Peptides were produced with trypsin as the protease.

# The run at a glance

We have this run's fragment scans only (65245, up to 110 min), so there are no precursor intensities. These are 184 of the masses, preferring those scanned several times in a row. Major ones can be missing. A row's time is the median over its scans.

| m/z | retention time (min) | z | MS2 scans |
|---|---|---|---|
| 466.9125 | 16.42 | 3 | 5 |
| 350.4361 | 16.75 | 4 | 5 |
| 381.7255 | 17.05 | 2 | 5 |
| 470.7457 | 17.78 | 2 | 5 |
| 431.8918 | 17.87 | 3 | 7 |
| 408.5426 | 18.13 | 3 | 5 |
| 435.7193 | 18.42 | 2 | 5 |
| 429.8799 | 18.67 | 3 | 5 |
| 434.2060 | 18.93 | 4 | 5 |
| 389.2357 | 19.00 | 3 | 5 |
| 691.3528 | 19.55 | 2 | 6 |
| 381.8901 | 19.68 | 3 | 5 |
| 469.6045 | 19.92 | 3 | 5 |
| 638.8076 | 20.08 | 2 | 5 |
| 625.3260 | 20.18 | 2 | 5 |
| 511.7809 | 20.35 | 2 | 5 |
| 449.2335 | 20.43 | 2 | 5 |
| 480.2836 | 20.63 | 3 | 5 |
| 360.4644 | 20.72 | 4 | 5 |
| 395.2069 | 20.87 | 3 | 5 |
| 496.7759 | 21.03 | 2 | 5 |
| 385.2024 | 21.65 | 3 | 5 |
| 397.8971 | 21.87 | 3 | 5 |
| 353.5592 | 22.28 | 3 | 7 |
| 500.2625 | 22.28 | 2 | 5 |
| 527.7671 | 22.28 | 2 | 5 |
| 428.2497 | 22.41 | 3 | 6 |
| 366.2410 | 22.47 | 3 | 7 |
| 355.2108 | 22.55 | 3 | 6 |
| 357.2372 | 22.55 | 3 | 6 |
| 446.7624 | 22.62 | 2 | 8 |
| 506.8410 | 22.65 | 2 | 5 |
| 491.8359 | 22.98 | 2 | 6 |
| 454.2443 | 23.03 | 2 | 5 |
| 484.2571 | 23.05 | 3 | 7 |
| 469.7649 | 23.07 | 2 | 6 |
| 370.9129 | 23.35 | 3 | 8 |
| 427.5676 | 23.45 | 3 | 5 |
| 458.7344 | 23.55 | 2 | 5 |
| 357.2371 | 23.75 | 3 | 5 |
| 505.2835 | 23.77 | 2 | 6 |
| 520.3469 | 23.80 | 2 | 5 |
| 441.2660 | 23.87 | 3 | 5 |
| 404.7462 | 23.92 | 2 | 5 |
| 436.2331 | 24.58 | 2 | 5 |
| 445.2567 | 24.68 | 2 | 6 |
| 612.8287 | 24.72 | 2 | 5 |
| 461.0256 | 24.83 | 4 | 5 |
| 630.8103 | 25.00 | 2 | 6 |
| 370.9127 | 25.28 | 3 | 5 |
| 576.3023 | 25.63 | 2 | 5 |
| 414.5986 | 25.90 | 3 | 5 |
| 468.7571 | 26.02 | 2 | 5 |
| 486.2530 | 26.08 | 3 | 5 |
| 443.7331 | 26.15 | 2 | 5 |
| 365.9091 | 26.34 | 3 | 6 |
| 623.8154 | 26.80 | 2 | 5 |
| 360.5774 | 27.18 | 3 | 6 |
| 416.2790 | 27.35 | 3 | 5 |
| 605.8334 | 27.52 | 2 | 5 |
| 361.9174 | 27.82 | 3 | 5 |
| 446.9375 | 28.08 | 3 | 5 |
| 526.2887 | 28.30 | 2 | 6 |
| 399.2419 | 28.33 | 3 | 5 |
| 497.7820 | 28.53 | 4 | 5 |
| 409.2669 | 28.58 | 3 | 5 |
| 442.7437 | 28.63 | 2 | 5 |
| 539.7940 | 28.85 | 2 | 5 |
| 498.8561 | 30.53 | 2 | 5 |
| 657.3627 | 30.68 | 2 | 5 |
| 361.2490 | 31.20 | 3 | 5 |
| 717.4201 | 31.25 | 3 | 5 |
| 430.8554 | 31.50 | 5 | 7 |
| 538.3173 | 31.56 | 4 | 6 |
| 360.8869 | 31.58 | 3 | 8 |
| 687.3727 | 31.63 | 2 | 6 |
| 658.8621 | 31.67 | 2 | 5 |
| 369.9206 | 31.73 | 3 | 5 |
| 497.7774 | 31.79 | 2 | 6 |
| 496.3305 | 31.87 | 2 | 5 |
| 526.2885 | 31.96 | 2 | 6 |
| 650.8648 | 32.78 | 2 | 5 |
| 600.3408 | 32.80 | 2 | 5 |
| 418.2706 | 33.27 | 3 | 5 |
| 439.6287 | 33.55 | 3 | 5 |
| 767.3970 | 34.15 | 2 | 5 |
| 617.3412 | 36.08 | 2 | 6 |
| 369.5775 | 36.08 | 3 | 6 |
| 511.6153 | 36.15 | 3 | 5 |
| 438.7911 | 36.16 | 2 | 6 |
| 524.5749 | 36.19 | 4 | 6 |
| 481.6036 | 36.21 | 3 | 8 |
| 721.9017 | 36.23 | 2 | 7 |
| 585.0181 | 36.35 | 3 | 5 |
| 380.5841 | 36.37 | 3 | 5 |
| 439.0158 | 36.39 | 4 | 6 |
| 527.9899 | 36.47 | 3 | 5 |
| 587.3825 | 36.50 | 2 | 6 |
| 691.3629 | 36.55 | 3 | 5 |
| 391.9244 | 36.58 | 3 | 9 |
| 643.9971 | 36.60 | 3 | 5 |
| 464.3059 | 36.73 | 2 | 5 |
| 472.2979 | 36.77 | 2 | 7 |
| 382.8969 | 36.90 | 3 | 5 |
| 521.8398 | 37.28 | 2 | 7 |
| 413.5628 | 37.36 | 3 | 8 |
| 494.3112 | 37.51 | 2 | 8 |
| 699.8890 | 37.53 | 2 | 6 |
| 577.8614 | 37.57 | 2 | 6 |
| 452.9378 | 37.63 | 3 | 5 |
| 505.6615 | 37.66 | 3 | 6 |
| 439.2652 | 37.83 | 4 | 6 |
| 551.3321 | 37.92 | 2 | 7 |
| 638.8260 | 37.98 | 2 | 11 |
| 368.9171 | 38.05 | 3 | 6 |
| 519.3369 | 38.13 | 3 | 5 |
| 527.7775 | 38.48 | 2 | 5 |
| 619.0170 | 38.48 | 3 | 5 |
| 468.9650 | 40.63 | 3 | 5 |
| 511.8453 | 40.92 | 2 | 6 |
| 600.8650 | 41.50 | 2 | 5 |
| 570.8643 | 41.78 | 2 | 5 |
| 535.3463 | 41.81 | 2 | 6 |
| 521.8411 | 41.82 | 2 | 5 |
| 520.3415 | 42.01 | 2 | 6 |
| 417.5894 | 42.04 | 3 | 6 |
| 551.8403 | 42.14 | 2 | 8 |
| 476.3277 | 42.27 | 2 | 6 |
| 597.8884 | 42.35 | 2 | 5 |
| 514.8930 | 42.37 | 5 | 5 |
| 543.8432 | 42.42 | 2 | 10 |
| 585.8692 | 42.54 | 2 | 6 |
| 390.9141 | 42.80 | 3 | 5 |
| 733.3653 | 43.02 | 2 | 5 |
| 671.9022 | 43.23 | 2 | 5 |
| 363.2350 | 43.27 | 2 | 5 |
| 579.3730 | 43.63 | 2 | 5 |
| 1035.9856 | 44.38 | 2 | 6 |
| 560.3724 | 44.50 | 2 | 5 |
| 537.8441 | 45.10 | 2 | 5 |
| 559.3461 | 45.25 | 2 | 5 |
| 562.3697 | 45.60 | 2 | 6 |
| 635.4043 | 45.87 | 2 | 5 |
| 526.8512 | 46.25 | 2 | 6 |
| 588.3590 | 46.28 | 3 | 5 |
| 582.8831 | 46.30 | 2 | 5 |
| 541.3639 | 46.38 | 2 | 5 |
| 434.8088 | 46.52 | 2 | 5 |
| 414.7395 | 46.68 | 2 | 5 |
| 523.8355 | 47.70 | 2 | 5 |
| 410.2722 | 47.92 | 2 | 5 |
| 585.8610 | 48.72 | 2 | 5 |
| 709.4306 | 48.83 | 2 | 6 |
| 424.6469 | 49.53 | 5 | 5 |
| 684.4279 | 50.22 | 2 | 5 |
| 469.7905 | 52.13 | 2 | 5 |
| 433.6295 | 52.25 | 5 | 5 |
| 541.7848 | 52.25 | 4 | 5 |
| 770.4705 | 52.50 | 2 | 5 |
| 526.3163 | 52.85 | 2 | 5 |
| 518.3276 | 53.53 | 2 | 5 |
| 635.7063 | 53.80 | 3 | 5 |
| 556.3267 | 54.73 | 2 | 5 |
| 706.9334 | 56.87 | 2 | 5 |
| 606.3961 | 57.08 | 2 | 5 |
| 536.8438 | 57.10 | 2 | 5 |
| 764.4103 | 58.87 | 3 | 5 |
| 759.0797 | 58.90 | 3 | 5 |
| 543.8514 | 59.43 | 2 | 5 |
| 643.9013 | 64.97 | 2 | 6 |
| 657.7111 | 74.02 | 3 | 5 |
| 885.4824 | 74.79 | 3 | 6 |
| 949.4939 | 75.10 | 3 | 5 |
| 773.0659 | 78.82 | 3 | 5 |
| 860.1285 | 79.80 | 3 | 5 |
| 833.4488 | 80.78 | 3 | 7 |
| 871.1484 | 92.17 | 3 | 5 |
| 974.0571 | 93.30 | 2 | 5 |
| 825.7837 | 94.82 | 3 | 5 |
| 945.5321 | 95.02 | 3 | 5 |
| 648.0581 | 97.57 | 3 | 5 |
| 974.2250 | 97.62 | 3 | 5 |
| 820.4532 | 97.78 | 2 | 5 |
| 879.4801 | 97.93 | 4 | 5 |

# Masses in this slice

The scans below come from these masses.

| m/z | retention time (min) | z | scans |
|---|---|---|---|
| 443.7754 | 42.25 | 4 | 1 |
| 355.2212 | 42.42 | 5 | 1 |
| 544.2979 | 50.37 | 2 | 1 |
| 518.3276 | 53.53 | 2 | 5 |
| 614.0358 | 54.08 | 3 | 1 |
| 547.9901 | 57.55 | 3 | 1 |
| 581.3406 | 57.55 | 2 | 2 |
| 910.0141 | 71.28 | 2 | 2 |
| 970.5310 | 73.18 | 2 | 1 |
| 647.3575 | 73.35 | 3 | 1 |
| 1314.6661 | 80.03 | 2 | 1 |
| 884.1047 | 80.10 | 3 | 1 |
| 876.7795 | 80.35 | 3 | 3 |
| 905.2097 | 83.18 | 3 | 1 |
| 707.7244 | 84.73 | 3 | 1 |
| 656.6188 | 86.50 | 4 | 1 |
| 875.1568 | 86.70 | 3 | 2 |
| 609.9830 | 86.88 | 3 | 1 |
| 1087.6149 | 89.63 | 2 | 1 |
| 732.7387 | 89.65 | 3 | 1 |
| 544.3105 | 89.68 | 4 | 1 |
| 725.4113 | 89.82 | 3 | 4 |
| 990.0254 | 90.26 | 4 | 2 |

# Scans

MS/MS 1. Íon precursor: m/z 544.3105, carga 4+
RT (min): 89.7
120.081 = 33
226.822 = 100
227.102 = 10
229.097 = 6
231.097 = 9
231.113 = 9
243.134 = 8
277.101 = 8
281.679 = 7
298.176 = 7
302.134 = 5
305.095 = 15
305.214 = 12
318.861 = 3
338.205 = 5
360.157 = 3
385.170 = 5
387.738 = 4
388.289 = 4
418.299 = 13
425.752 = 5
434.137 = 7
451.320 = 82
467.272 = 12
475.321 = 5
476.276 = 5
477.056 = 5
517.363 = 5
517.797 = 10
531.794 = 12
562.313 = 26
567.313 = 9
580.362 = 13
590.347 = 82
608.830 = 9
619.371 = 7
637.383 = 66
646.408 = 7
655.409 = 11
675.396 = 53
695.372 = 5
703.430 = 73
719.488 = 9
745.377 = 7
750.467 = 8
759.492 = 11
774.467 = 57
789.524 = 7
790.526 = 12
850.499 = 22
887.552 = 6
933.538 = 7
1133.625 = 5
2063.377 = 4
Explained peaks:
451.320,y1 +K(+304.21)
580.362,y2 +E
637.383,y3 +G
750.467,y4 +I
418.299,b1 +(+304.21)-L
475.321,b2 +G
590.347,b3 +D
703.430,b4 +L
850.499,b5 +F
281.679,y2-H2O²⁺
619.371,y3-H2O
933.538,b6-H2O
1133.625,b8-H2O
231.097,internal TE
302.134,internal TEA
120.081,immonium F
305.214,whole tag
Candidate peptides:
#1 (+304.21)-LGDLFTEATATIGEK(+304.21), 99%

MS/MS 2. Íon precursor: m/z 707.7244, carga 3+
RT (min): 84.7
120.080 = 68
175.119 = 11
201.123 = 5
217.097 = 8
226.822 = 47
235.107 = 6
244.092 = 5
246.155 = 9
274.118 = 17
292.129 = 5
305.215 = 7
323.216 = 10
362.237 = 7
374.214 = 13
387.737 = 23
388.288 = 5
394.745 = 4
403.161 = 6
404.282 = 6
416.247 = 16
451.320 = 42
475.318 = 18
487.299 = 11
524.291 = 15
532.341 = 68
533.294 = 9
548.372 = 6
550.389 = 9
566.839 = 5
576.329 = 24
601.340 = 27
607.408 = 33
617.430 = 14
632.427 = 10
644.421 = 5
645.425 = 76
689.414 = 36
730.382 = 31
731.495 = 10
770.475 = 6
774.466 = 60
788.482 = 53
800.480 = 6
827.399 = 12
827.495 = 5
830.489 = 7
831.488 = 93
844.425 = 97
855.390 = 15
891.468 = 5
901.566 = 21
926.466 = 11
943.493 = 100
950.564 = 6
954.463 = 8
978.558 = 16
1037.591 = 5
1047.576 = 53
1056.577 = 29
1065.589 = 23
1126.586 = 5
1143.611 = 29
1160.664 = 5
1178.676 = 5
Explained peaks:
175.119,y1 +R
246.155,y2 +A
374.214,y3 +Q
487.299,y4 +L
601.340,y5 +N
730.382,y6 +E
844.425,y7 +N
943.493,y8 +V
1056.577,y9 +I
1143.611,y10 +S
362.237,b1 +(+304.21)-G
475.318,b2 +L
532.341,b3 +G
645.425,b4 +L
774.466,b5 +E
831.488,b6 +G
978.558,b7 +F
1065.589,b8 +S
1178.676,b9 +I
827.399,y7-NH3
926.466,y8-NH3
1126.586,y10-NH3
1047.576,b8-H2O
1160.664,b9-H2O
617.430,a4
950.564,a7
1037.591,a8
201.123,internal SI
217.097,internal FS-H2O
235.107,internal FS
244.092,internal NE
274.118,internal GFS-H2O
292.129,internal GFS
120.080,immonium F
305.215,whole tag
Candidate peptides:
#1 (+304.21)-GLGLEGFSIVNENLQAR, 99%

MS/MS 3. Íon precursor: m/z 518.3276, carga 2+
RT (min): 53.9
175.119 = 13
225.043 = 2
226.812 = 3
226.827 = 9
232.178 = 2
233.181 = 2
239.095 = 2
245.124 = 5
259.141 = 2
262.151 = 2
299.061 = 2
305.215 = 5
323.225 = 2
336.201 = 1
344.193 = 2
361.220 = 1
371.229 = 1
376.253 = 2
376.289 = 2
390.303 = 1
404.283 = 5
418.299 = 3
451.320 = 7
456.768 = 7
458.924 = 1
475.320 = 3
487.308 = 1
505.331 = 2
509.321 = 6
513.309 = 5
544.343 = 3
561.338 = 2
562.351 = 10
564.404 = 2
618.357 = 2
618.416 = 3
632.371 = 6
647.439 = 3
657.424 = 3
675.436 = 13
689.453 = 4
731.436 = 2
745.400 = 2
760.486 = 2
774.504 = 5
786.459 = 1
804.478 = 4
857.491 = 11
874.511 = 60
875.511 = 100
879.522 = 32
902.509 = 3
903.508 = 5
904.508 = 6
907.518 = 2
Explained peaks:
175.119,y1 +R
262.151,y2 +S
361.220,y3 +V
561.338,y5 +SL
632.371,y6 +A
404.283,b1 +(+304.21)-V
475.320,b2 +A
562.351,b3 +S
675.436,b4 +L
774.504,b5 +V
245.124,y2-NH3
344.193,y3-NH3
544.343,b3-H2O
657.424,b4-H2O
376.289,a1
647.439,a4
509.321,parent-H2O²⁺
371.229,internal ASLV
305.215,whole tag
Candidate peptides:
#1 (+304.21)-VASLVSR, 99%

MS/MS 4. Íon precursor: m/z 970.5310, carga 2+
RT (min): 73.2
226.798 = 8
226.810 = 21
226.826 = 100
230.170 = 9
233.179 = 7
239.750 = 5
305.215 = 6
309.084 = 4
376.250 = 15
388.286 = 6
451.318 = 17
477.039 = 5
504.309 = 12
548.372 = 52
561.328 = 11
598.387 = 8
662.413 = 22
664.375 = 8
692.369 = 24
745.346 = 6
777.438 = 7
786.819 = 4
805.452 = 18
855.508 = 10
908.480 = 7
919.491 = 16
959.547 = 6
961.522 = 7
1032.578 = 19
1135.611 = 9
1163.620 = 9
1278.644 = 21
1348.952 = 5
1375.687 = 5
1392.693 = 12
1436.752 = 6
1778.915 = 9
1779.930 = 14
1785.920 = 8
Explained peaks:
451.318,y1 +K(+304.21)
548.372,y2 +P
662.413,y3 +N
777.438,y4 +D
908.480,y5 +M
1135.611,y7 +NL
1436.752,y10 +GMI
376.250,b1 +(+304.21)-A
504.309,b2 +Q
561.328,b3 +G
692.369,b4 +M
805.452,b5 +I
919.491,b6 +N
1032.578,b7 +L
1163.620,b8 +M
1278.644,b9 +D
1392.693,b10 +N
664.375,a4
961.522,parent-H2O²⁺
305.215,whole tag
Candidate peptides:
#1 (+304.21)-AQGMINLMDNPK(+304.21), 99%

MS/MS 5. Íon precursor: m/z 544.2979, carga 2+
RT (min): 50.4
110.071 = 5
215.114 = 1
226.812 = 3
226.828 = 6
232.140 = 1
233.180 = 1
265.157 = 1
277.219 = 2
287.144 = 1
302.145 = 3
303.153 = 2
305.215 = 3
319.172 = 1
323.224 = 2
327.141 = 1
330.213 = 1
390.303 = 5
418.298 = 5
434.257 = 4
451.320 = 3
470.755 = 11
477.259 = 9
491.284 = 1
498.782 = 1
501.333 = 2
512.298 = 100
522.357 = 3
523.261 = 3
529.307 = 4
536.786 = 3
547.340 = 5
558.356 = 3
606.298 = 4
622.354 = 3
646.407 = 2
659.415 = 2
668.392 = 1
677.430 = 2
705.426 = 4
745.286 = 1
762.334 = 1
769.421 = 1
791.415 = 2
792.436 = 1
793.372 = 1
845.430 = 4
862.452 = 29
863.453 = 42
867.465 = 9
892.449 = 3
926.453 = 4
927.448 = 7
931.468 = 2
Explained peaks:
232.140,y2 +GR
319.172,y3 +S
523.261,y5 +GF
418.298,b1 +(+304.21)-L
622.354,b3 +M(+15.99)G
769.421,b4 +F
215.114,y2-NH3
302.145,y3-NH3
606.298,y6-CH4SO
327.141,y6-NH3²⁺
501.333,b2-CH4SO
558.356,b3-CH4SO
705.426,b4-CH4SO
390.303,a1
512.298,parent-CH4SO²⁺
305.215,whole tag
Candidate peptides:
#1 (+304.21)-LM(+15.99)GFSGR, 90%

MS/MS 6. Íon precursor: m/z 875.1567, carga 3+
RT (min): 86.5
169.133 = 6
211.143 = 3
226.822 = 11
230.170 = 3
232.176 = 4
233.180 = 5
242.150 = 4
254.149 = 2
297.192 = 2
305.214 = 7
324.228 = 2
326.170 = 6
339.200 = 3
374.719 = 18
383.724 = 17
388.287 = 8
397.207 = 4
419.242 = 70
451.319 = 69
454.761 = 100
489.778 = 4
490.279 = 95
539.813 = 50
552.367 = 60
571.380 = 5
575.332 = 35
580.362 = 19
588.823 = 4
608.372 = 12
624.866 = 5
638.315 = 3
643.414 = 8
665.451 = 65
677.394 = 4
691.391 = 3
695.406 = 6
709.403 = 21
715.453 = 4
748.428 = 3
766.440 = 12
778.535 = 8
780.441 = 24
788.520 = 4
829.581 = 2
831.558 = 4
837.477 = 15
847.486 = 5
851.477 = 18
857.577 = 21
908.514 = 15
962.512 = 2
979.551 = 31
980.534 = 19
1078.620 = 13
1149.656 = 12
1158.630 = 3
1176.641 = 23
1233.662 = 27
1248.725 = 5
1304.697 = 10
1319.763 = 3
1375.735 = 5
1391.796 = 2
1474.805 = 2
Explained peaks:
451.319,y1 +K(+304.21)
580.362,y2 +E
709.403,y3 +E
780.441,y4 +A
851.477,y5 +A
1176.641,y8 +PVE
588.823,y8²⁺
1233.662,y9 +G
1304.697,y10 +A
1375.735,y11 +A
1474.805,y12 +V
608.372,b3 +(+304.21)-FGV
695.406,b4 +S
766.440,b5 +A
837.477,b6 +A
908.514,b7 +A
979.551,b8 +A
1078.620,b9 +V
1149.656,b10 +A
1248.725,b11 +V
1319.763,b12 +A
691.391,y3-H2O
962.512,y6-H2O
1158.630,y8-H2O
677.394,b4-H2O
748.428,b5-H2O
242.150,internal AAV
254.149,internal GPV
326.170,internal PVE
397.207,internal PVEA
305.214,whole tag
Candidate peptides:
#1 (+304.21)-FGVSAAAAVAVAAGPVEAAEEK(+304.21), 99%

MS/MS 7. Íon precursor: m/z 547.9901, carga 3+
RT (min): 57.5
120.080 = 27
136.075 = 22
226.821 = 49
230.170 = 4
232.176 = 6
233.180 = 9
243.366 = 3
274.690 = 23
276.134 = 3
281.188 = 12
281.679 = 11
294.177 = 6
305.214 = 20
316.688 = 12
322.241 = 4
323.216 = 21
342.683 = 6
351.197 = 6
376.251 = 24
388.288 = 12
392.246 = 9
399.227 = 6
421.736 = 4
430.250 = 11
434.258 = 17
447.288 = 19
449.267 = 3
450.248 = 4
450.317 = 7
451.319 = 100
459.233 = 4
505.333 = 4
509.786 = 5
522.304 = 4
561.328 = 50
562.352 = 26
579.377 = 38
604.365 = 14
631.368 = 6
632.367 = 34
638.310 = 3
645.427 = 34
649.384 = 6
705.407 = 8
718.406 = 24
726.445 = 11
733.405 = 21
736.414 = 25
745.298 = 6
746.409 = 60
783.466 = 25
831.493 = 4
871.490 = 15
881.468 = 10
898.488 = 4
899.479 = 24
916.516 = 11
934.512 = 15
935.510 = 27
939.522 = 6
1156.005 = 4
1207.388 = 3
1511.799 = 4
Explained peaks:
451.319,y1 +K(+304.21)
579.377,y2 +Q
726.445,y3 +F
783.466,y4 +G
399.227,y8³⁺
376.251,b1 +(+304.21)-A
447.288,b2 +A
561.328,b3 +N
632.367,b4 +A
746.409,b5 +N
916.516,b7 +LG
562.352,y2-NH3
281.679,y2-NH3²⁺
276.134,internal FQ
120.080,immonium F
305.214,whole tag
Candidate peptides:
#1 (+304.21)-AANANLGFQK(+304.21), 99%
Likely co-fragmented peptide: (+304.21)-SLGSSYVPPK(+304.21), charge 3, m/z 548.33; its peaks: b2 505.333, y3 645.427, b4 649.384, b5 736.414, b6 899.479

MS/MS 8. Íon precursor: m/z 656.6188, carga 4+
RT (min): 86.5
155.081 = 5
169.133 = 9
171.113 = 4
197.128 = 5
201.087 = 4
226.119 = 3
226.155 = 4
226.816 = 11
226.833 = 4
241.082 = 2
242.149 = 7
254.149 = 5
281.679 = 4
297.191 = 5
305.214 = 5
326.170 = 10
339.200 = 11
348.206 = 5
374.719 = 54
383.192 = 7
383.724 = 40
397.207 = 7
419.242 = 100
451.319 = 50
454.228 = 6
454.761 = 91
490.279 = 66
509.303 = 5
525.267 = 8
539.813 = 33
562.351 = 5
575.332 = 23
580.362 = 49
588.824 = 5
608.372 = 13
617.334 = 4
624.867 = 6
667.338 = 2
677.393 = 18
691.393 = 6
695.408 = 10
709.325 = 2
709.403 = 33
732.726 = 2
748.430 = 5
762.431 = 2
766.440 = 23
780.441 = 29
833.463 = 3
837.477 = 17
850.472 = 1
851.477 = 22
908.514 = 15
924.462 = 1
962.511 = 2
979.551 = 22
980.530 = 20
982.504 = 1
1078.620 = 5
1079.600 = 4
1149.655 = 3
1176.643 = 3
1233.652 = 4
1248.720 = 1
Same neutral mass as scan 6, in a different charge state and at about the same time. Recurring here: scan 6's y1, y2, y3, y4, y5, y8, y8²⁺ and y9.
Explained peaks:
451.319,y1 +K(+304.21)
580.362,y2 +E
709.403,y3 +E
780.441,y4 +A
851.477,y5 +A
1176.643,y8 +PVE
588.824,y8²⁺
1233.652,y9 +G
617.334,y9²⁺
509.303,b2 +(+304.21)-FG
608.372,b3 +V
695.408,b4 +S
766.440,b5 +A
837.477,b6 +A
908.514,b7 +A
979.551,b8 +A
1078.620,b9 +V
1149.655,b10 +A
1248.720,b11 +V
562.351,y2-H2O
281.679,y2-H2O²⁺
691.393,y3-H2O
762.431,y4-H2O
833.463,y5-H2O
962.511,y6-H2O
677.393,b4-H2O
748.430,b5-H2O
155.081,internal GP
169.133,internal PV-CO
171.113,internal AV
197.128,internal PV
201.087,internal EA
226.119,internal AGP
242.149,internal AAV
254.149,internal GPV
326.170,internal PVE
383.192,internal GPVE
397.207,internal PVEA
305.214,whole tag
Candidate peptides:
#1 (+304.21)-FGVSAAAAVAVAAGPVEAAEEK(+304.21), 99%

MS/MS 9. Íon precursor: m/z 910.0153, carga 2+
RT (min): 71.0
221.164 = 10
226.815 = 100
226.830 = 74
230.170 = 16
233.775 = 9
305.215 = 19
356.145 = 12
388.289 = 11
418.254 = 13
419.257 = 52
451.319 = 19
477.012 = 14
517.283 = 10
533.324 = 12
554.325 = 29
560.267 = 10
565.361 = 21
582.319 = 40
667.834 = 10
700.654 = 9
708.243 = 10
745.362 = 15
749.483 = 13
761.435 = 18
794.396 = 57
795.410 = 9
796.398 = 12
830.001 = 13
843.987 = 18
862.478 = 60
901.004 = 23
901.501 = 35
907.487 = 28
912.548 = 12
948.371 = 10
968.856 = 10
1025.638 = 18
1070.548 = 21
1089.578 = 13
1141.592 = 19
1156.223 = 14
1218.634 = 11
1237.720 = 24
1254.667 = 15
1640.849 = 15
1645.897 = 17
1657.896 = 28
Explained peaks:
565.361,y2 +K(+304.21)N
749.483,y4 +AL
912.548,y5 +Y
1025.638,y6 +I
1237.720,y8 +PD
419.257,b1 +(+304.21)-N
582.319,b2 +Y
794.396,b4 +PD
907.487,b5 +I
1070.548,b6 +Y
1141.592,b7 +A
1254.667,b8 +L
843.987,b9²⁺ +K(+304.21)
554.325,a2
901.004,parent-H2O²⁺
901.501,parent-NH3²⁺
560.267,internal PDIYA
305.215,whole tag
Candidate peptides:
#1 (+304.21)-NYPDIYALK(+304.21)N, 99%

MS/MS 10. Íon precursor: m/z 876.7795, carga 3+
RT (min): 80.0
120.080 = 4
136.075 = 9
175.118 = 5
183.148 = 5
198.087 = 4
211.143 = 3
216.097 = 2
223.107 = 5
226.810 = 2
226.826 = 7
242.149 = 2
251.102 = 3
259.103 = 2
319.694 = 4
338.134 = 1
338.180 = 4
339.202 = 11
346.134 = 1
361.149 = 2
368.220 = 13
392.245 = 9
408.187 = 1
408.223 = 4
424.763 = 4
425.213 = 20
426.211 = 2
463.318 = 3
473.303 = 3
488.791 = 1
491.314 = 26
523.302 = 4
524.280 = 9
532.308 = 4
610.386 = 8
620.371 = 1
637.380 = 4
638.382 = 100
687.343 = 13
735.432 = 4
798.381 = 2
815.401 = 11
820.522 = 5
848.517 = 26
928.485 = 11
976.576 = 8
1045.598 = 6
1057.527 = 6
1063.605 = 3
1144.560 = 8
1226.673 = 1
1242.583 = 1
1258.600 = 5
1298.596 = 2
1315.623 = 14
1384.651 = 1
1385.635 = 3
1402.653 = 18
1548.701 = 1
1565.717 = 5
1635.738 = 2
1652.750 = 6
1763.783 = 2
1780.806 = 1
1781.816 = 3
Explained peaks:
175.118,y1 +R
338.180,y2 +Y
425.213,y3 +S
524.280,y4 +V
687.343,y5 +Y
815.401,y6 +Q
928.485,y7 +L
1057.527,y8 +E
1144.560,y9 +S
1258.600,y10 +N
1315.623,y11 +G
1402.653,y12 +S
1565.717,y13 +Y
1652.750,y14 +S
1780.806,y15 +Q
392.245,b1 +(+304.21)-S
491.314,b2 +V
638.382,b3 +F
735.432,b4 +P
848.517,b5 +I
976.576,b6 +Q
1063.605,b7 +S
1226.673,b8 +Y
408.187,y3-NH3
798.381,y6-NH3
1298.596,y11-NH3
1384.651,y12-H2O
1385.635,y12-NH3
1548.701,y13-NH3
1763.783,y15-NH3
473.303,b2-H2O
620.371,b3-H2O
1045.598,b7-H2O
463.318,a2
610.386,a3
820.522,a5
183.148,internal PI-CO
198.087,internal QS-H2O
211.143,internal PI
216.097,internal QS
223.107,internal SY-CO
242.149,internal IQ
251.102,internal SY
259.103,internal SGN
338.134,internal SYS
339.202,internal PIQ
346.134,internal SGNS
120.080,immonium F
136.075,immonium Y
1781.816,y15 iso1
Candidate peptides:
#1 (+304.21)-SVFPIQSYSGNSELQYVSYR, 99%

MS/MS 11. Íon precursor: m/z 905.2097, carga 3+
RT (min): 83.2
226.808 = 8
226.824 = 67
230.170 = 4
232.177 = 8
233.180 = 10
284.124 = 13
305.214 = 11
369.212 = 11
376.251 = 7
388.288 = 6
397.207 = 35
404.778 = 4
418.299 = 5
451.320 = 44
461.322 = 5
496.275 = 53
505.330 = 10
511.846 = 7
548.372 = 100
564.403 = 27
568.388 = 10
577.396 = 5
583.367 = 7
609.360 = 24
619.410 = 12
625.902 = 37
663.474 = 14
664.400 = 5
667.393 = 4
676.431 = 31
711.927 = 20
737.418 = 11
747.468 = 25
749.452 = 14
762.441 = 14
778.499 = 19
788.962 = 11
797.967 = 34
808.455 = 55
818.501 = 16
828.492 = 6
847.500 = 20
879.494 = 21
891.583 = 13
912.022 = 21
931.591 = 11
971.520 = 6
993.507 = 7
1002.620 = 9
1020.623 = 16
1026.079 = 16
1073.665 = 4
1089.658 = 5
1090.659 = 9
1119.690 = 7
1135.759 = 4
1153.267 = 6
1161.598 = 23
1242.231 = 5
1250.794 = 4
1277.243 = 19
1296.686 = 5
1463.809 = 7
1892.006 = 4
Explained peaks:
451.320,y1 +K(+304.21)
564.403,y2 +L
663.474,y3 +V
778.499,y4 +D
891.583,y5 +L
1020.623,y6 +E
1119.690,y7 +V
376.251,b1 +(+304.21)-A
404.778,b2²⁺ +K(+304.21)
461.322,b3²⁺ +L
511.846,b4²⁺ +T
1135.759,b5 +L
568.388,b5²⁺
1250.794,b6 +N(+0.98)
625.902,b6²⁺
711.927,b8²⁺ +GD
762.441,b9²⁺ +T
797.967,b10²⁺ +A
847.500,b11²⁺ +V
912.022,b12²⁺ +E
1026.079,b14²⁺ +LD
1002.620,y6-H2O
788.962,b10-H2O²⁺
305.214,whole tag
Candidate peptides:
#1 (+304.21)-AK(+304.21)LTLN(+0.98)GDTAVELDVLK(+304.21), 99%

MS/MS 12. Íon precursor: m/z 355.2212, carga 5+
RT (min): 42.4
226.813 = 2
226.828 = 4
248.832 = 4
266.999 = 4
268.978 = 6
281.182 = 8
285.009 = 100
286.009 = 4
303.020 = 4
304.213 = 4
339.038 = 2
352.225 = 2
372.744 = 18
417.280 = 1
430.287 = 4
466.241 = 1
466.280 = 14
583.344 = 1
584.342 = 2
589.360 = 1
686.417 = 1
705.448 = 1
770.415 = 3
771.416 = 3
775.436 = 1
Explained peaks:
304.213,y2²⁺ +K(+304.21)R
372.744,y3²⁺ +H
248.832,y3³⁺
281.182,y4³⁺ +P
352.225,b3²⁺ +(+304.21)-LRE
466.280,b5²⁺ +LD
583.344,b7²⁺ +PH
686.417,b3-NH3
Candidate peptides:
#1 (+304.21)-LRELDPHK(+304.21)R, 90%

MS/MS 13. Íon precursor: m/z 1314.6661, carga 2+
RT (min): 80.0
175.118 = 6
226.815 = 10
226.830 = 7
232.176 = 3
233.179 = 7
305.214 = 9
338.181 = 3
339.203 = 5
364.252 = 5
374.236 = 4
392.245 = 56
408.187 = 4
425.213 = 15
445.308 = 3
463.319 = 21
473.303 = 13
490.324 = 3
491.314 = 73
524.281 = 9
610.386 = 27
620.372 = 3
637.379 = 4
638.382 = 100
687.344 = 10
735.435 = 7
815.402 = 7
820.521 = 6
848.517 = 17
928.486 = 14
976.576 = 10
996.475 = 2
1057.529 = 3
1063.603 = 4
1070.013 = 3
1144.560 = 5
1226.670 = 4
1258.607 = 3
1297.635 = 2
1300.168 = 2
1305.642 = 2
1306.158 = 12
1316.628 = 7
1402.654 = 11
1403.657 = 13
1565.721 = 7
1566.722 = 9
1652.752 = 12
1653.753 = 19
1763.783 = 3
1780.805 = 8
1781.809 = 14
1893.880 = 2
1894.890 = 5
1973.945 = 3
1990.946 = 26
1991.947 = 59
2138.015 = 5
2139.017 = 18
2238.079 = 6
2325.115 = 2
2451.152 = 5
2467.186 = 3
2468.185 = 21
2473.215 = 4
The same neutral mass as scan 10, in a different charge state and at about the same time. The peaks in common include scan 10's y7, y8, y9, y10, y12, y13, y14 and y15.
Explained peaks:
175.118,y1 +R
338.181,y2 +Y
425.213,y3 +S
524.281,y4 +V
687.344,y5 +Y
815.402,y6 +Q
928.486,y7 +L
1057.529,y8 +E
1144.560,y9 +S
1258.607,y10 +N
1402.654,y12 +SG
1565.721,y13 +Y
1652.752,y14 +S
1780.805,y15 +Q
1893.880,y16 +I
1990.946,y17 +P
2138.015,y18 +F
392.245,b1 +(+304.21)-S
491.314,b2 +V
638.382,b3 +F
735.435,b4 +P
848.517,b5 +I
976.576,b6 +Q
1063.603,b7 +S
1226.670,b8 +Y
408.187,y3-NH3
1763.783,y15-NH3
473.303,b2-H2O
620.372,b3-H2O
364.252,a1
463.319,a2
610.386,a3
820.521,a5
1306.158,parent-NH3²⁺
339.203,internal PIQ
305.214,whole tag
1403.657,y12 iso1
1566.722,y13 iso1
1653.753,y14 iso1
1781.809,y15 iso1
1991.947,y17 iso1
Candidate peptides:
#1 (+304.21)-SVFPIQSYSGNSELQYVSYR, 99%

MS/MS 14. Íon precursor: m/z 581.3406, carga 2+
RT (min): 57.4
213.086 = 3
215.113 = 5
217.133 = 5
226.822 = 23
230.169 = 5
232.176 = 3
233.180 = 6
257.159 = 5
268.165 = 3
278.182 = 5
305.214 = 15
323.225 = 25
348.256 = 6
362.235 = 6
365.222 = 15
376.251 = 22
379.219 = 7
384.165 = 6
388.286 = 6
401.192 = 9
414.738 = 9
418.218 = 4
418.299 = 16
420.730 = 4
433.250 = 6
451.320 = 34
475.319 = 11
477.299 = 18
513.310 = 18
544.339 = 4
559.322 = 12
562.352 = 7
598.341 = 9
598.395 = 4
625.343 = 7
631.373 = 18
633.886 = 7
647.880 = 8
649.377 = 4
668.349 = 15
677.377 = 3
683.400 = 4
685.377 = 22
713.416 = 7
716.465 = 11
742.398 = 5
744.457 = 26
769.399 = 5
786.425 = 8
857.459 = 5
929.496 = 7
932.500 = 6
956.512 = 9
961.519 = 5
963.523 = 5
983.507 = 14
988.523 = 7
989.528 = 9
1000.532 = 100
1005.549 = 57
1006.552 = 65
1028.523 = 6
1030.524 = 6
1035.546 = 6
Explained peaks:
418.218,y3 +WGR
685.377,y6 +PGL
786.425,y7 +T
376.251,b1 +(+304.21)-A
477.299,b2 +T
631.373,b4 +PG
744.457,b5 +L
215.113,y2-NH3
401.192,y3-NH3
668.349,y6-NH3
769.399,y7-NH3
348.256,a1
716.465,a5
305.214,whole tag
Candidate peptides:
#1 (+304.21)-ATPGLWGR, 90%

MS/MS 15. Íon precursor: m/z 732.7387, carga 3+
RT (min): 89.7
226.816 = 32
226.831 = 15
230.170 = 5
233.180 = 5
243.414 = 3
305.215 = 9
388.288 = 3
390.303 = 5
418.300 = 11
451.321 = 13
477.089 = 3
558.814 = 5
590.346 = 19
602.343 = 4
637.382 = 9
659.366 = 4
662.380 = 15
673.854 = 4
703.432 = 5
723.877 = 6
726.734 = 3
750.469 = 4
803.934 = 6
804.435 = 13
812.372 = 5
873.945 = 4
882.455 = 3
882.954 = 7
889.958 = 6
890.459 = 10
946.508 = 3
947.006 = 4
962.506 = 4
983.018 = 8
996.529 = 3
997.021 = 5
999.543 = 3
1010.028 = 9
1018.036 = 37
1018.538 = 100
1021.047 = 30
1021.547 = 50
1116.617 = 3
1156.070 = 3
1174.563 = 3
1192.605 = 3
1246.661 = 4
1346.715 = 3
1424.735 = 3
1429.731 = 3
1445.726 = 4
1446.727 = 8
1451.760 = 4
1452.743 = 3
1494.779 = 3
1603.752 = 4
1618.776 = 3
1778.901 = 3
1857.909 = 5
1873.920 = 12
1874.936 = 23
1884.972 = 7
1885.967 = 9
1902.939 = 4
Compared with scan 1, the neutral mass is about 21.98 Da heavier. Recurring here: that scan's b1, b3, b4 and y1. Moved by the same mass: that scan's y2 to 602.343, y3 to 659.366.
Explained peaks:
451.321,y1 +K(+304.21)
602.343,y2 +E(+21.98)
659.366,y3 +G
1116.617,y8
558.814,y8²⁺
1346.715,y10 +TE
673.854,y10²⁺
803.934,y12²⁺ +LF
1778.901,y14 +GD
889.958,y14²⁺
418.300,b1 +(+304.21)-L
590.346,b3 +GD
703.432,b4 +L
1424.735,b11
390.303,a1
726.734,parent-H2O³⁺
305.215,whole tag
890.459,y14²⁺ iso1
Candidate peptides:
#1 (+304.21)-LGDLFTEATATIGEK(+304.21) with a sodium ion in place of a proton (+21.982 Da) (unlocalised), 90%

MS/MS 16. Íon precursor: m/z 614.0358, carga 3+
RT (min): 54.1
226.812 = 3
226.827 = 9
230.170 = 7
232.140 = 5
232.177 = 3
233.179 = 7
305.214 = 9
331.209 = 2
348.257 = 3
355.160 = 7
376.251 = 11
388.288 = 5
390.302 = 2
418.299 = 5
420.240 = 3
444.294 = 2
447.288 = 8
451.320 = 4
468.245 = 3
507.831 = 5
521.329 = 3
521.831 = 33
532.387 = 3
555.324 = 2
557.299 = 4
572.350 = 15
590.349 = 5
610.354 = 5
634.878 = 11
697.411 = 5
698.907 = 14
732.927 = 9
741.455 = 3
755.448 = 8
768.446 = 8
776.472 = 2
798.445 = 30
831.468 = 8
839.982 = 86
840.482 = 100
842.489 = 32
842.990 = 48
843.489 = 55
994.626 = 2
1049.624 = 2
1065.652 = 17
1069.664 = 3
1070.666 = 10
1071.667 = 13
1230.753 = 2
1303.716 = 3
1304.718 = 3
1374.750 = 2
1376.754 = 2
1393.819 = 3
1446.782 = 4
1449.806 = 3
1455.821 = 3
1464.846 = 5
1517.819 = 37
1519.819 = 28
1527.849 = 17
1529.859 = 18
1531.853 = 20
Explained peaks:
232.140,y2 +GR
331.209,y3 +V
444.294,y4 +L
572.350,y5 +Q
798.445,y7 +PE
1230.753,y8 +K(+304.21)
1393.819,y9 +Y
697.411,y9²⁺
1464.846,y10 +A
732.927,y10²⁺
376.251,b1 +(+304.21)-A
447.288,b2 +A
610.354,b3 +Y
521.831,b4²⁺ +K(+304.21)
634.878,b6²⁺ +PE
698.907,b7²⁺ +Q
755.448,b8²⁺ +L
555.324,y5-NH3
348.257,a1
355.160,internal PEQ
468.245,internal PEQL
305.214,whole tag
Candidate peptides:
#1 (+304.21)-AAYK(+304.21)PEQLVGR, 99%

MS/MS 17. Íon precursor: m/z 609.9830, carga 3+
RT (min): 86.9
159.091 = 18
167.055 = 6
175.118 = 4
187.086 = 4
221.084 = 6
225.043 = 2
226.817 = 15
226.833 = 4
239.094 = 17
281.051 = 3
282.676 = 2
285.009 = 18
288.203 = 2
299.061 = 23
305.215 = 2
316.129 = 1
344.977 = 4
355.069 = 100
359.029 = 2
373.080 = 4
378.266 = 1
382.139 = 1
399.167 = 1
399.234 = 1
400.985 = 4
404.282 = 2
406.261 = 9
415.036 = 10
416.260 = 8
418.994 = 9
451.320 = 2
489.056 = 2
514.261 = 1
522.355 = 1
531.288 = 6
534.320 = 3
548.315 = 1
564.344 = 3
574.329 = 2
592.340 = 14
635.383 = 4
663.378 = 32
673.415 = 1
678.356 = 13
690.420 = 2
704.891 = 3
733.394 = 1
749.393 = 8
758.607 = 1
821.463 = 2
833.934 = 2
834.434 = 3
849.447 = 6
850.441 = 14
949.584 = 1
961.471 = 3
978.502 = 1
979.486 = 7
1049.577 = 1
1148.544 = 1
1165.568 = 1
Explained peaks:
175.118,y1 +R
288.203,y2 +I
416.260,y3 +Q
531.288,y4 +D
678.356,y5 +F
749.393,y6 +A
850.441,y7 +T
979.486,y8 +E
1165.568,y9 +W
406.261,b1 +(+304.21)-T
592.340,b2 +W
663.378,b3 +A
849.447,b4 +W
978.502,b5 +E
399.234,y3-NH3
514.261,y4-NH3
961.471,y8-H2O
1148.544,y9-NH3
574.329,b2-H2O
378.266,a1
564.344,a2
635.383,a3
821.463,a4
159.091,immonium W
305.215,whole tag
Candidate peptides:
#1 (+304.21)-TWAWETAFDQIR, 99%

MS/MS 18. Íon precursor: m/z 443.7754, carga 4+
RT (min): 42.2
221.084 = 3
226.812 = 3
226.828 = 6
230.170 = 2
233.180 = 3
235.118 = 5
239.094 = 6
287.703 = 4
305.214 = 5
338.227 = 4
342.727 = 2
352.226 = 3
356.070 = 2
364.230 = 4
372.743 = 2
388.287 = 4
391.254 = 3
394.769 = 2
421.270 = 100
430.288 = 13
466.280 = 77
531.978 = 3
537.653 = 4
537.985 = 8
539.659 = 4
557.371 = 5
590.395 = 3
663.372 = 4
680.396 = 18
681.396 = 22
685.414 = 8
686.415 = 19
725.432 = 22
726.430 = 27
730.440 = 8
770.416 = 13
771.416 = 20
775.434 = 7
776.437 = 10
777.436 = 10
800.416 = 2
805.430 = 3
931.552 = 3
The same neutral mass as scan 12, in a different charge state and at about the same time. Recurring here: scan 12's b3²⁺, b5²⁺ and y3²⁺.
Explained peaks:
372.743,y3²⁺ +HK(+304.21)R
421.270,y4²⁺ +P
287.703,b2²⁺ +(+304.21)-LR
352.226,b3²⁺ +E
931.552,b5 +LD
466.280,b5²⁺
590.395,y2-NH3
364.230,y3-NH3²⁺
557.371,b2-NH3
686.415,b3-NH3
235.118,internal PH
305.214,whole tag
Candidate peptides:
#1 (+304.21)-LRELDPHK(+304.21)R, 95%

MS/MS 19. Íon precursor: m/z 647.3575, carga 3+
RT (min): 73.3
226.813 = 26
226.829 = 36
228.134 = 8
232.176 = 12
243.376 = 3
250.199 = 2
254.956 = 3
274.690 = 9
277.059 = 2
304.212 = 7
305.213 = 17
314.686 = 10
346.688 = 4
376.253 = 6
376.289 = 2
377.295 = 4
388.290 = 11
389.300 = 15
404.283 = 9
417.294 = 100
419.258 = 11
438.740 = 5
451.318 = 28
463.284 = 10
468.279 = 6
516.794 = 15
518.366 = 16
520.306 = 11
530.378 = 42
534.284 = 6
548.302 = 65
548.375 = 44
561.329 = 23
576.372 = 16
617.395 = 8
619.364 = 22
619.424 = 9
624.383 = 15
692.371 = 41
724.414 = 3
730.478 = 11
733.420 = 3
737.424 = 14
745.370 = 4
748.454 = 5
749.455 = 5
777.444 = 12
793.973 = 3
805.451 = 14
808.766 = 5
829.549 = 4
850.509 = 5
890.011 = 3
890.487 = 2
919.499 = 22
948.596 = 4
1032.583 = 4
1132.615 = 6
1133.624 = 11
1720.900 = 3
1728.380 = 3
The same neutral mass as scan 4, at another charge and at about the same time. Recurring here: scan 4's b3, b4, b5, b6, b7, y1, y2 and y4.
Explained peaks:
451.318,y1 +K(+304.21)
548.375,y2 +P
274.690,y2²⁺
777.444,y4 +DN
376.253,b1 +(+304.21)-A
561.329,b3 +QG
692.371,b4 +M
805.451,b5 +I
919.499,b6 +N
1032.583,b7 +L
890.487,y5-H2O
305.213,whole tag
Candidate peptides:
#1 (+304.21)-AQGMINLMDNPK(+304.21), 99%

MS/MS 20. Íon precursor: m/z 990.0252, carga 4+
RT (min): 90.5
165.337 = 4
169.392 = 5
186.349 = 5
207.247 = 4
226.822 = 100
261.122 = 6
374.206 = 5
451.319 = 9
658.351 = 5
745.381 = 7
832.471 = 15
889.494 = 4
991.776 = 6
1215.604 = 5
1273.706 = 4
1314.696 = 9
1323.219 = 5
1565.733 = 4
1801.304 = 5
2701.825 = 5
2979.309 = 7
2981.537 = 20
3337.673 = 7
Explained peaks: no ion series assigned
Candidate peptides: no peptide assigned

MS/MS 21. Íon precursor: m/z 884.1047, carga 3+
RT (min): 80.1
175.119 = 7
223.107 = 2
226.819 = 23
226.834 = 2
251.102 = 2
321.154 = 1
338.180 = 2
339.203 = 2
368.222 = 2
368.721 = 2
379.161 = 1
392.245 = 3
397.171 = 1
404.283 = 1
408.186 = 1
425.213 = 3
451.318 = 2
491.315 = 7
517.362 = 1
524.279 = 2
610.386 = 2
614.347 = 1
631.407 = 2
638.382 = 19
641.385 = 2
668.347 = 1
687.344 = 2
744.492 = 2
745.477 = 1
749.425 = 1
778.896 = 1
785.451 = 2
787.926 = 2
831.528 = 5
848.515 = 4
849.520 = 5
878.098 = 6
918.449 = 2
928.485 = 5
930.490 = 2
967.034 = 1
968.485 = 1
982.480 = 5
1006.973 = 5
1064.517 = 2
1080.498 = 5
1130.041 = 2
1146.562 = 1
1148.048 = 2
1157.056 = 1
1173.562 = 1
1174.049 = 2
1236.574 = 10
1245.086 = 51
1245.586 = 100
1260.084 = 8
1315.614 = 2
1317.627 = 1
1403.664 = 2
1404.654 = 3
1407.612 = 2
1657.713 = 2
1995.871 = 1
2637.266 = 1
Compared with scan 13, this peptide measures about 21.97 Da heavier. Shared peaks include that scan's b3, b5, y1, y2, y3, y4, y5 and y7.
Explained peaks:
175.119,y1 +R
338.180,y2 +Y
425.213,y3 +S
524.279,y4 +V
687.344,y5 +Y
928.485,y7 +LQ
1006.973,y17²⁺
1080.498,y18²⁺ +F
1130.041,y19²⁺ +V
392.245,b1 +(+304.21)-S
491.315,b2 +V
638.382,b3 +F
848.515,b5 +PI
321.154,y2-NH3
408.186,y3-NH3
1407.612,y12-NH3
1657.713,y14-NH3
1995.871,y17-NH3
610.386,a3
878.098,parent-H2O³⁺
339.203,internal PIQ
379.161,internal QSY
Candidate peptides:
#1 (+304.21)-SVFPIQSYSGNSELQYVSYR with a sodium ion in place of a proton (+21.982 Da) (unlocalised), 90%

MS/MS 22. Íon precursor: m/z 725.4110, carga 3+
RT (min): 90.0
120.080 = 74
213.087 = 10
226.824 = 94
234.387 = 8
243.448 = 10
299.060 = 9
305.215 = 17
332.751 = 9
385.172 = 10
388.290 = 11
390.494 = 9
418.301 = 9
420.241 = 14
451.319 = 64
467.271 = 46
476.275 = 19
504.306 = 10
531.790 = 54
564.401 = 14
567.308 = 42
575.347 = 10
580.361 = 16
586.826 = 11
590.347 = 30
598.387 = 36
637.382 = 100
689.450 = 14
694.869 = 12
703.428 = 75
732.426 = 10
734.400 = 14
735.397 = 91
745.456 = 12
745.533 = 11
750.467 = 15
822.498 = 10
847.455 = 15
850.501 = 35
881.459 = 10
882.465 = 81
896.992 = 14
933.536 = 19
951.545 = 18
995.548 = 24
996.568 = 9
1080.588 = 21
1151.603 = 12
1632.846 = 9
The same neutral mass as scan 1, at another charge and at about the same time. Recurring here: scan 1's b1, b3, b4, b5, y1, y2, y3 and y4.
Explained peaks:
451.319,y1 +K(+304.21)
580.361,y2 +E
637.382,y3 +G
750.467,y4 +I
418.301,b1 +(+304.21)-L
590.347,b3 +GD
703.428,b4 +L
850.501,b5 +F
951.545,b6 +T
1080.588,b7 +E
933.536,b6-H2O
822.498,a5
120.080,immonium F
305.215,whole tag
Candidate peptides:
#1 (+304.21)-LGDLFTEATATIGEK(+304.21), 99%
Likely co-fragmented peptide: (+304.21)-DFPAFIIVDDK(+304.21)GNDFFK(+304.21), charge 4, m/z 725.91; its peaks: b2 567.308, y2 598.387, b4 735.397, y3 745.456, b5 882.465, b6 995.548

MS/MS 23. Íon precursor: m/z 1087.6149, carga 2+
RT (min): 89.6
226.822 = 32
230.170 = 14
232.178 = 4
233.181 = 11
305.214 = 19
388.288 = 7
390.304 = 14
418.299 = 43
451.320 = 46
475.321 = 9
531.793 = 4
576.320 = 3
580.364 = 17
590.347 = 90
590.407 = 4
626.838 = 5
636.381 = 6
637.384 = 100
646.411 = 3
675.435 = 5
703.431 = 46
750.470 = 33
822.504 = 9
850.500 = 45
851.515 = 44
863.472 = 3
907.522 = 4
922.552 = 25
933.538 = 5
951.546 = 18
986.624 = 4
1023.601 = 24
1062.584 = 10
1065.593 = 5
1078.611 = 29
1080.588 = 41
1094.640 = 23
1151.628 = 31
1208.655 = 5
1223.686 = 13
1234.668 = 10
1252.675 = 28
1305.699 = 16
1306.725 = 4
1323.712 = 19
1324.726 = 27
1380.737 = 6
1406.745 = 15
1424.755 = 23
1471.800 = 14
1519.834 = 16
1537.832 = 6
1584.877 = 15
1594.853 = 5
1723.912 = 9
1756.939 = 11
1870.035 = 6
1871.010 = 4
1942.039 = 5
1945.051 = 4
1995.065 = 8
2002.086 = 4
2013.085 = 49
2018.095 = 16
The same neutral mass as scan 1, in a different charge state and at about the same time. The peaks in common include that scan's b2, b3, b4, b5, y1, y2, y3 and y4.
Explained peaks:
451.320,y1 +K(+304.21)
580.364,y2 +E
637.384,y3 +G
750.470,y4 +I
851.515,y5 +T
922.552,y6 +A
1023.601,y7 +T
1094.640,y8 +A
1223.686,y9 +E
1324.726,y10 +T
1471.800,y11 +F
1584.877,y12 +L
1756.939,y14 +GD
418.299,b1 +(+304.21)-L
475.321,b2 +G
590.347,b3 +D
703.431,b4 +L
850.500,b5 +F
951.546,b6 +T
1080.588,b7 +E
1151.628,b8 +A
1252.675,b9 +T
1323.712,b10 +A
1424.755,b11 +T
1537.832,b12 +I
1594.853,b13 +G
1723.912,b14 +E
1306.725,y10-H2O
933.538,b6-H2O
1062.584,b7-H2O
1234.668,b9-H2O
1305.699,b10-H2O
1406.745,b11-H2O
1519.834,b12-H2O
390.304,a1
675.435,a4
822.504,a5
1078.611,parent-H2O²⁺
305.214,whole tag
Candidate peptides:
#1 (+304.21)-LGDLFTEATATIGEK(+304.21), 99%

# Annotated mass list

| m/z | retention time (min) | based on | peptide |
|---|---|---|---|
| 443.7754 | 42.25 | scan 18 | (+304.21)-LRELDPHK(+304.21)R |
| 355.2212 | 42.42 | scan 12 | (+304.21)-LRELDPHK(+304.21)R |
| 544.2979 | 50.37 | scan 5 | (+304.21)-LM(+15.99)GFSGR |
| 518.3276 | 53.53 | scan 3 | (+304.21)-VASLVSR |
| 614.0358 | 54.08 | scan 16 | (+304.21)-AAYK(+304.21)PEQLVGR |
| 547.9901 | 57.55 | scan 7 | (+304.21)-AANANLGFQK(+304.21) |
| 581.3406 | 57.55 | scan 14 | (+304.21)-ATPGLWGR |
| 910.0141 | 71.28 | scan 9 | (+304.21)-NYPDIYALK(+304.21)N |
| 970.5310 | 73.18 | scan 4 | (+304.21)-AQGMINLMDNPK(+304.21) |
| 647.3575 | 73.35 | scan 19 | (+304.21)-AQGMINLMDNPK(+304.21) |
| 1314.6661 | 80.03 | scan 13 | (+304.21)-SVFPIQSYSGNSELQYVSYR |
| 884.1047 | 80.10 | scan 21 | (+304.21)-SVFPIQSYSGNSELQYVSYR + a sodium ion in place of a proton (+21.982 Da) (site open) |
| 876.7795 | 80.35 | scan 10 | (+304.21)-SVFPIQSYSGNSELQYVSYR |
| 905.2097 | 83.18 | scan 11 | (+304.21)-AK(+304.21)LTLN(+0.98)GDTAVELDVLK(+304.21) |
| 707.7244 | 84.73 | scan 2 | (+304.21)-GLGLEGFSIVNENLQAR |
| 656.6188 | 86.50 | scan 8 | (+304.21)-FGVSAAAAVAVAAGPVEAAEEK(+304.21) |
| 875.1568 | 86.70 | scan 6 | (+304.21)-FGVSAAAAVAVAAGPVEAAEEK(+304.21) |
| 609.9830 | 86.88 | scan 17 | (+304.21)-TWAWETAFDQIR |
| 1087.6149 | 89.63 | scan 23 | (+304.21)-LGDLFTEATATIGEK(+304.21) |
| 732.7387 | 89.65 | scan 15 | (+304.21)-LGDLFTEATATIGEK(+304.21), carrying a sodium ion in place of a proton (+21.982 Da) at an undetermined site |
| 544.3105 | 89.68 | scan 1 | (+304.21)-LGDLFTEATATIGEK(+304.21) |
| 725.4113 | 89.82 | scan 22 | (+304.21)-LGDLFTEATATIGEK(+304.21) |
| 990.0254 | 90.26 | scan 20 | not assigned |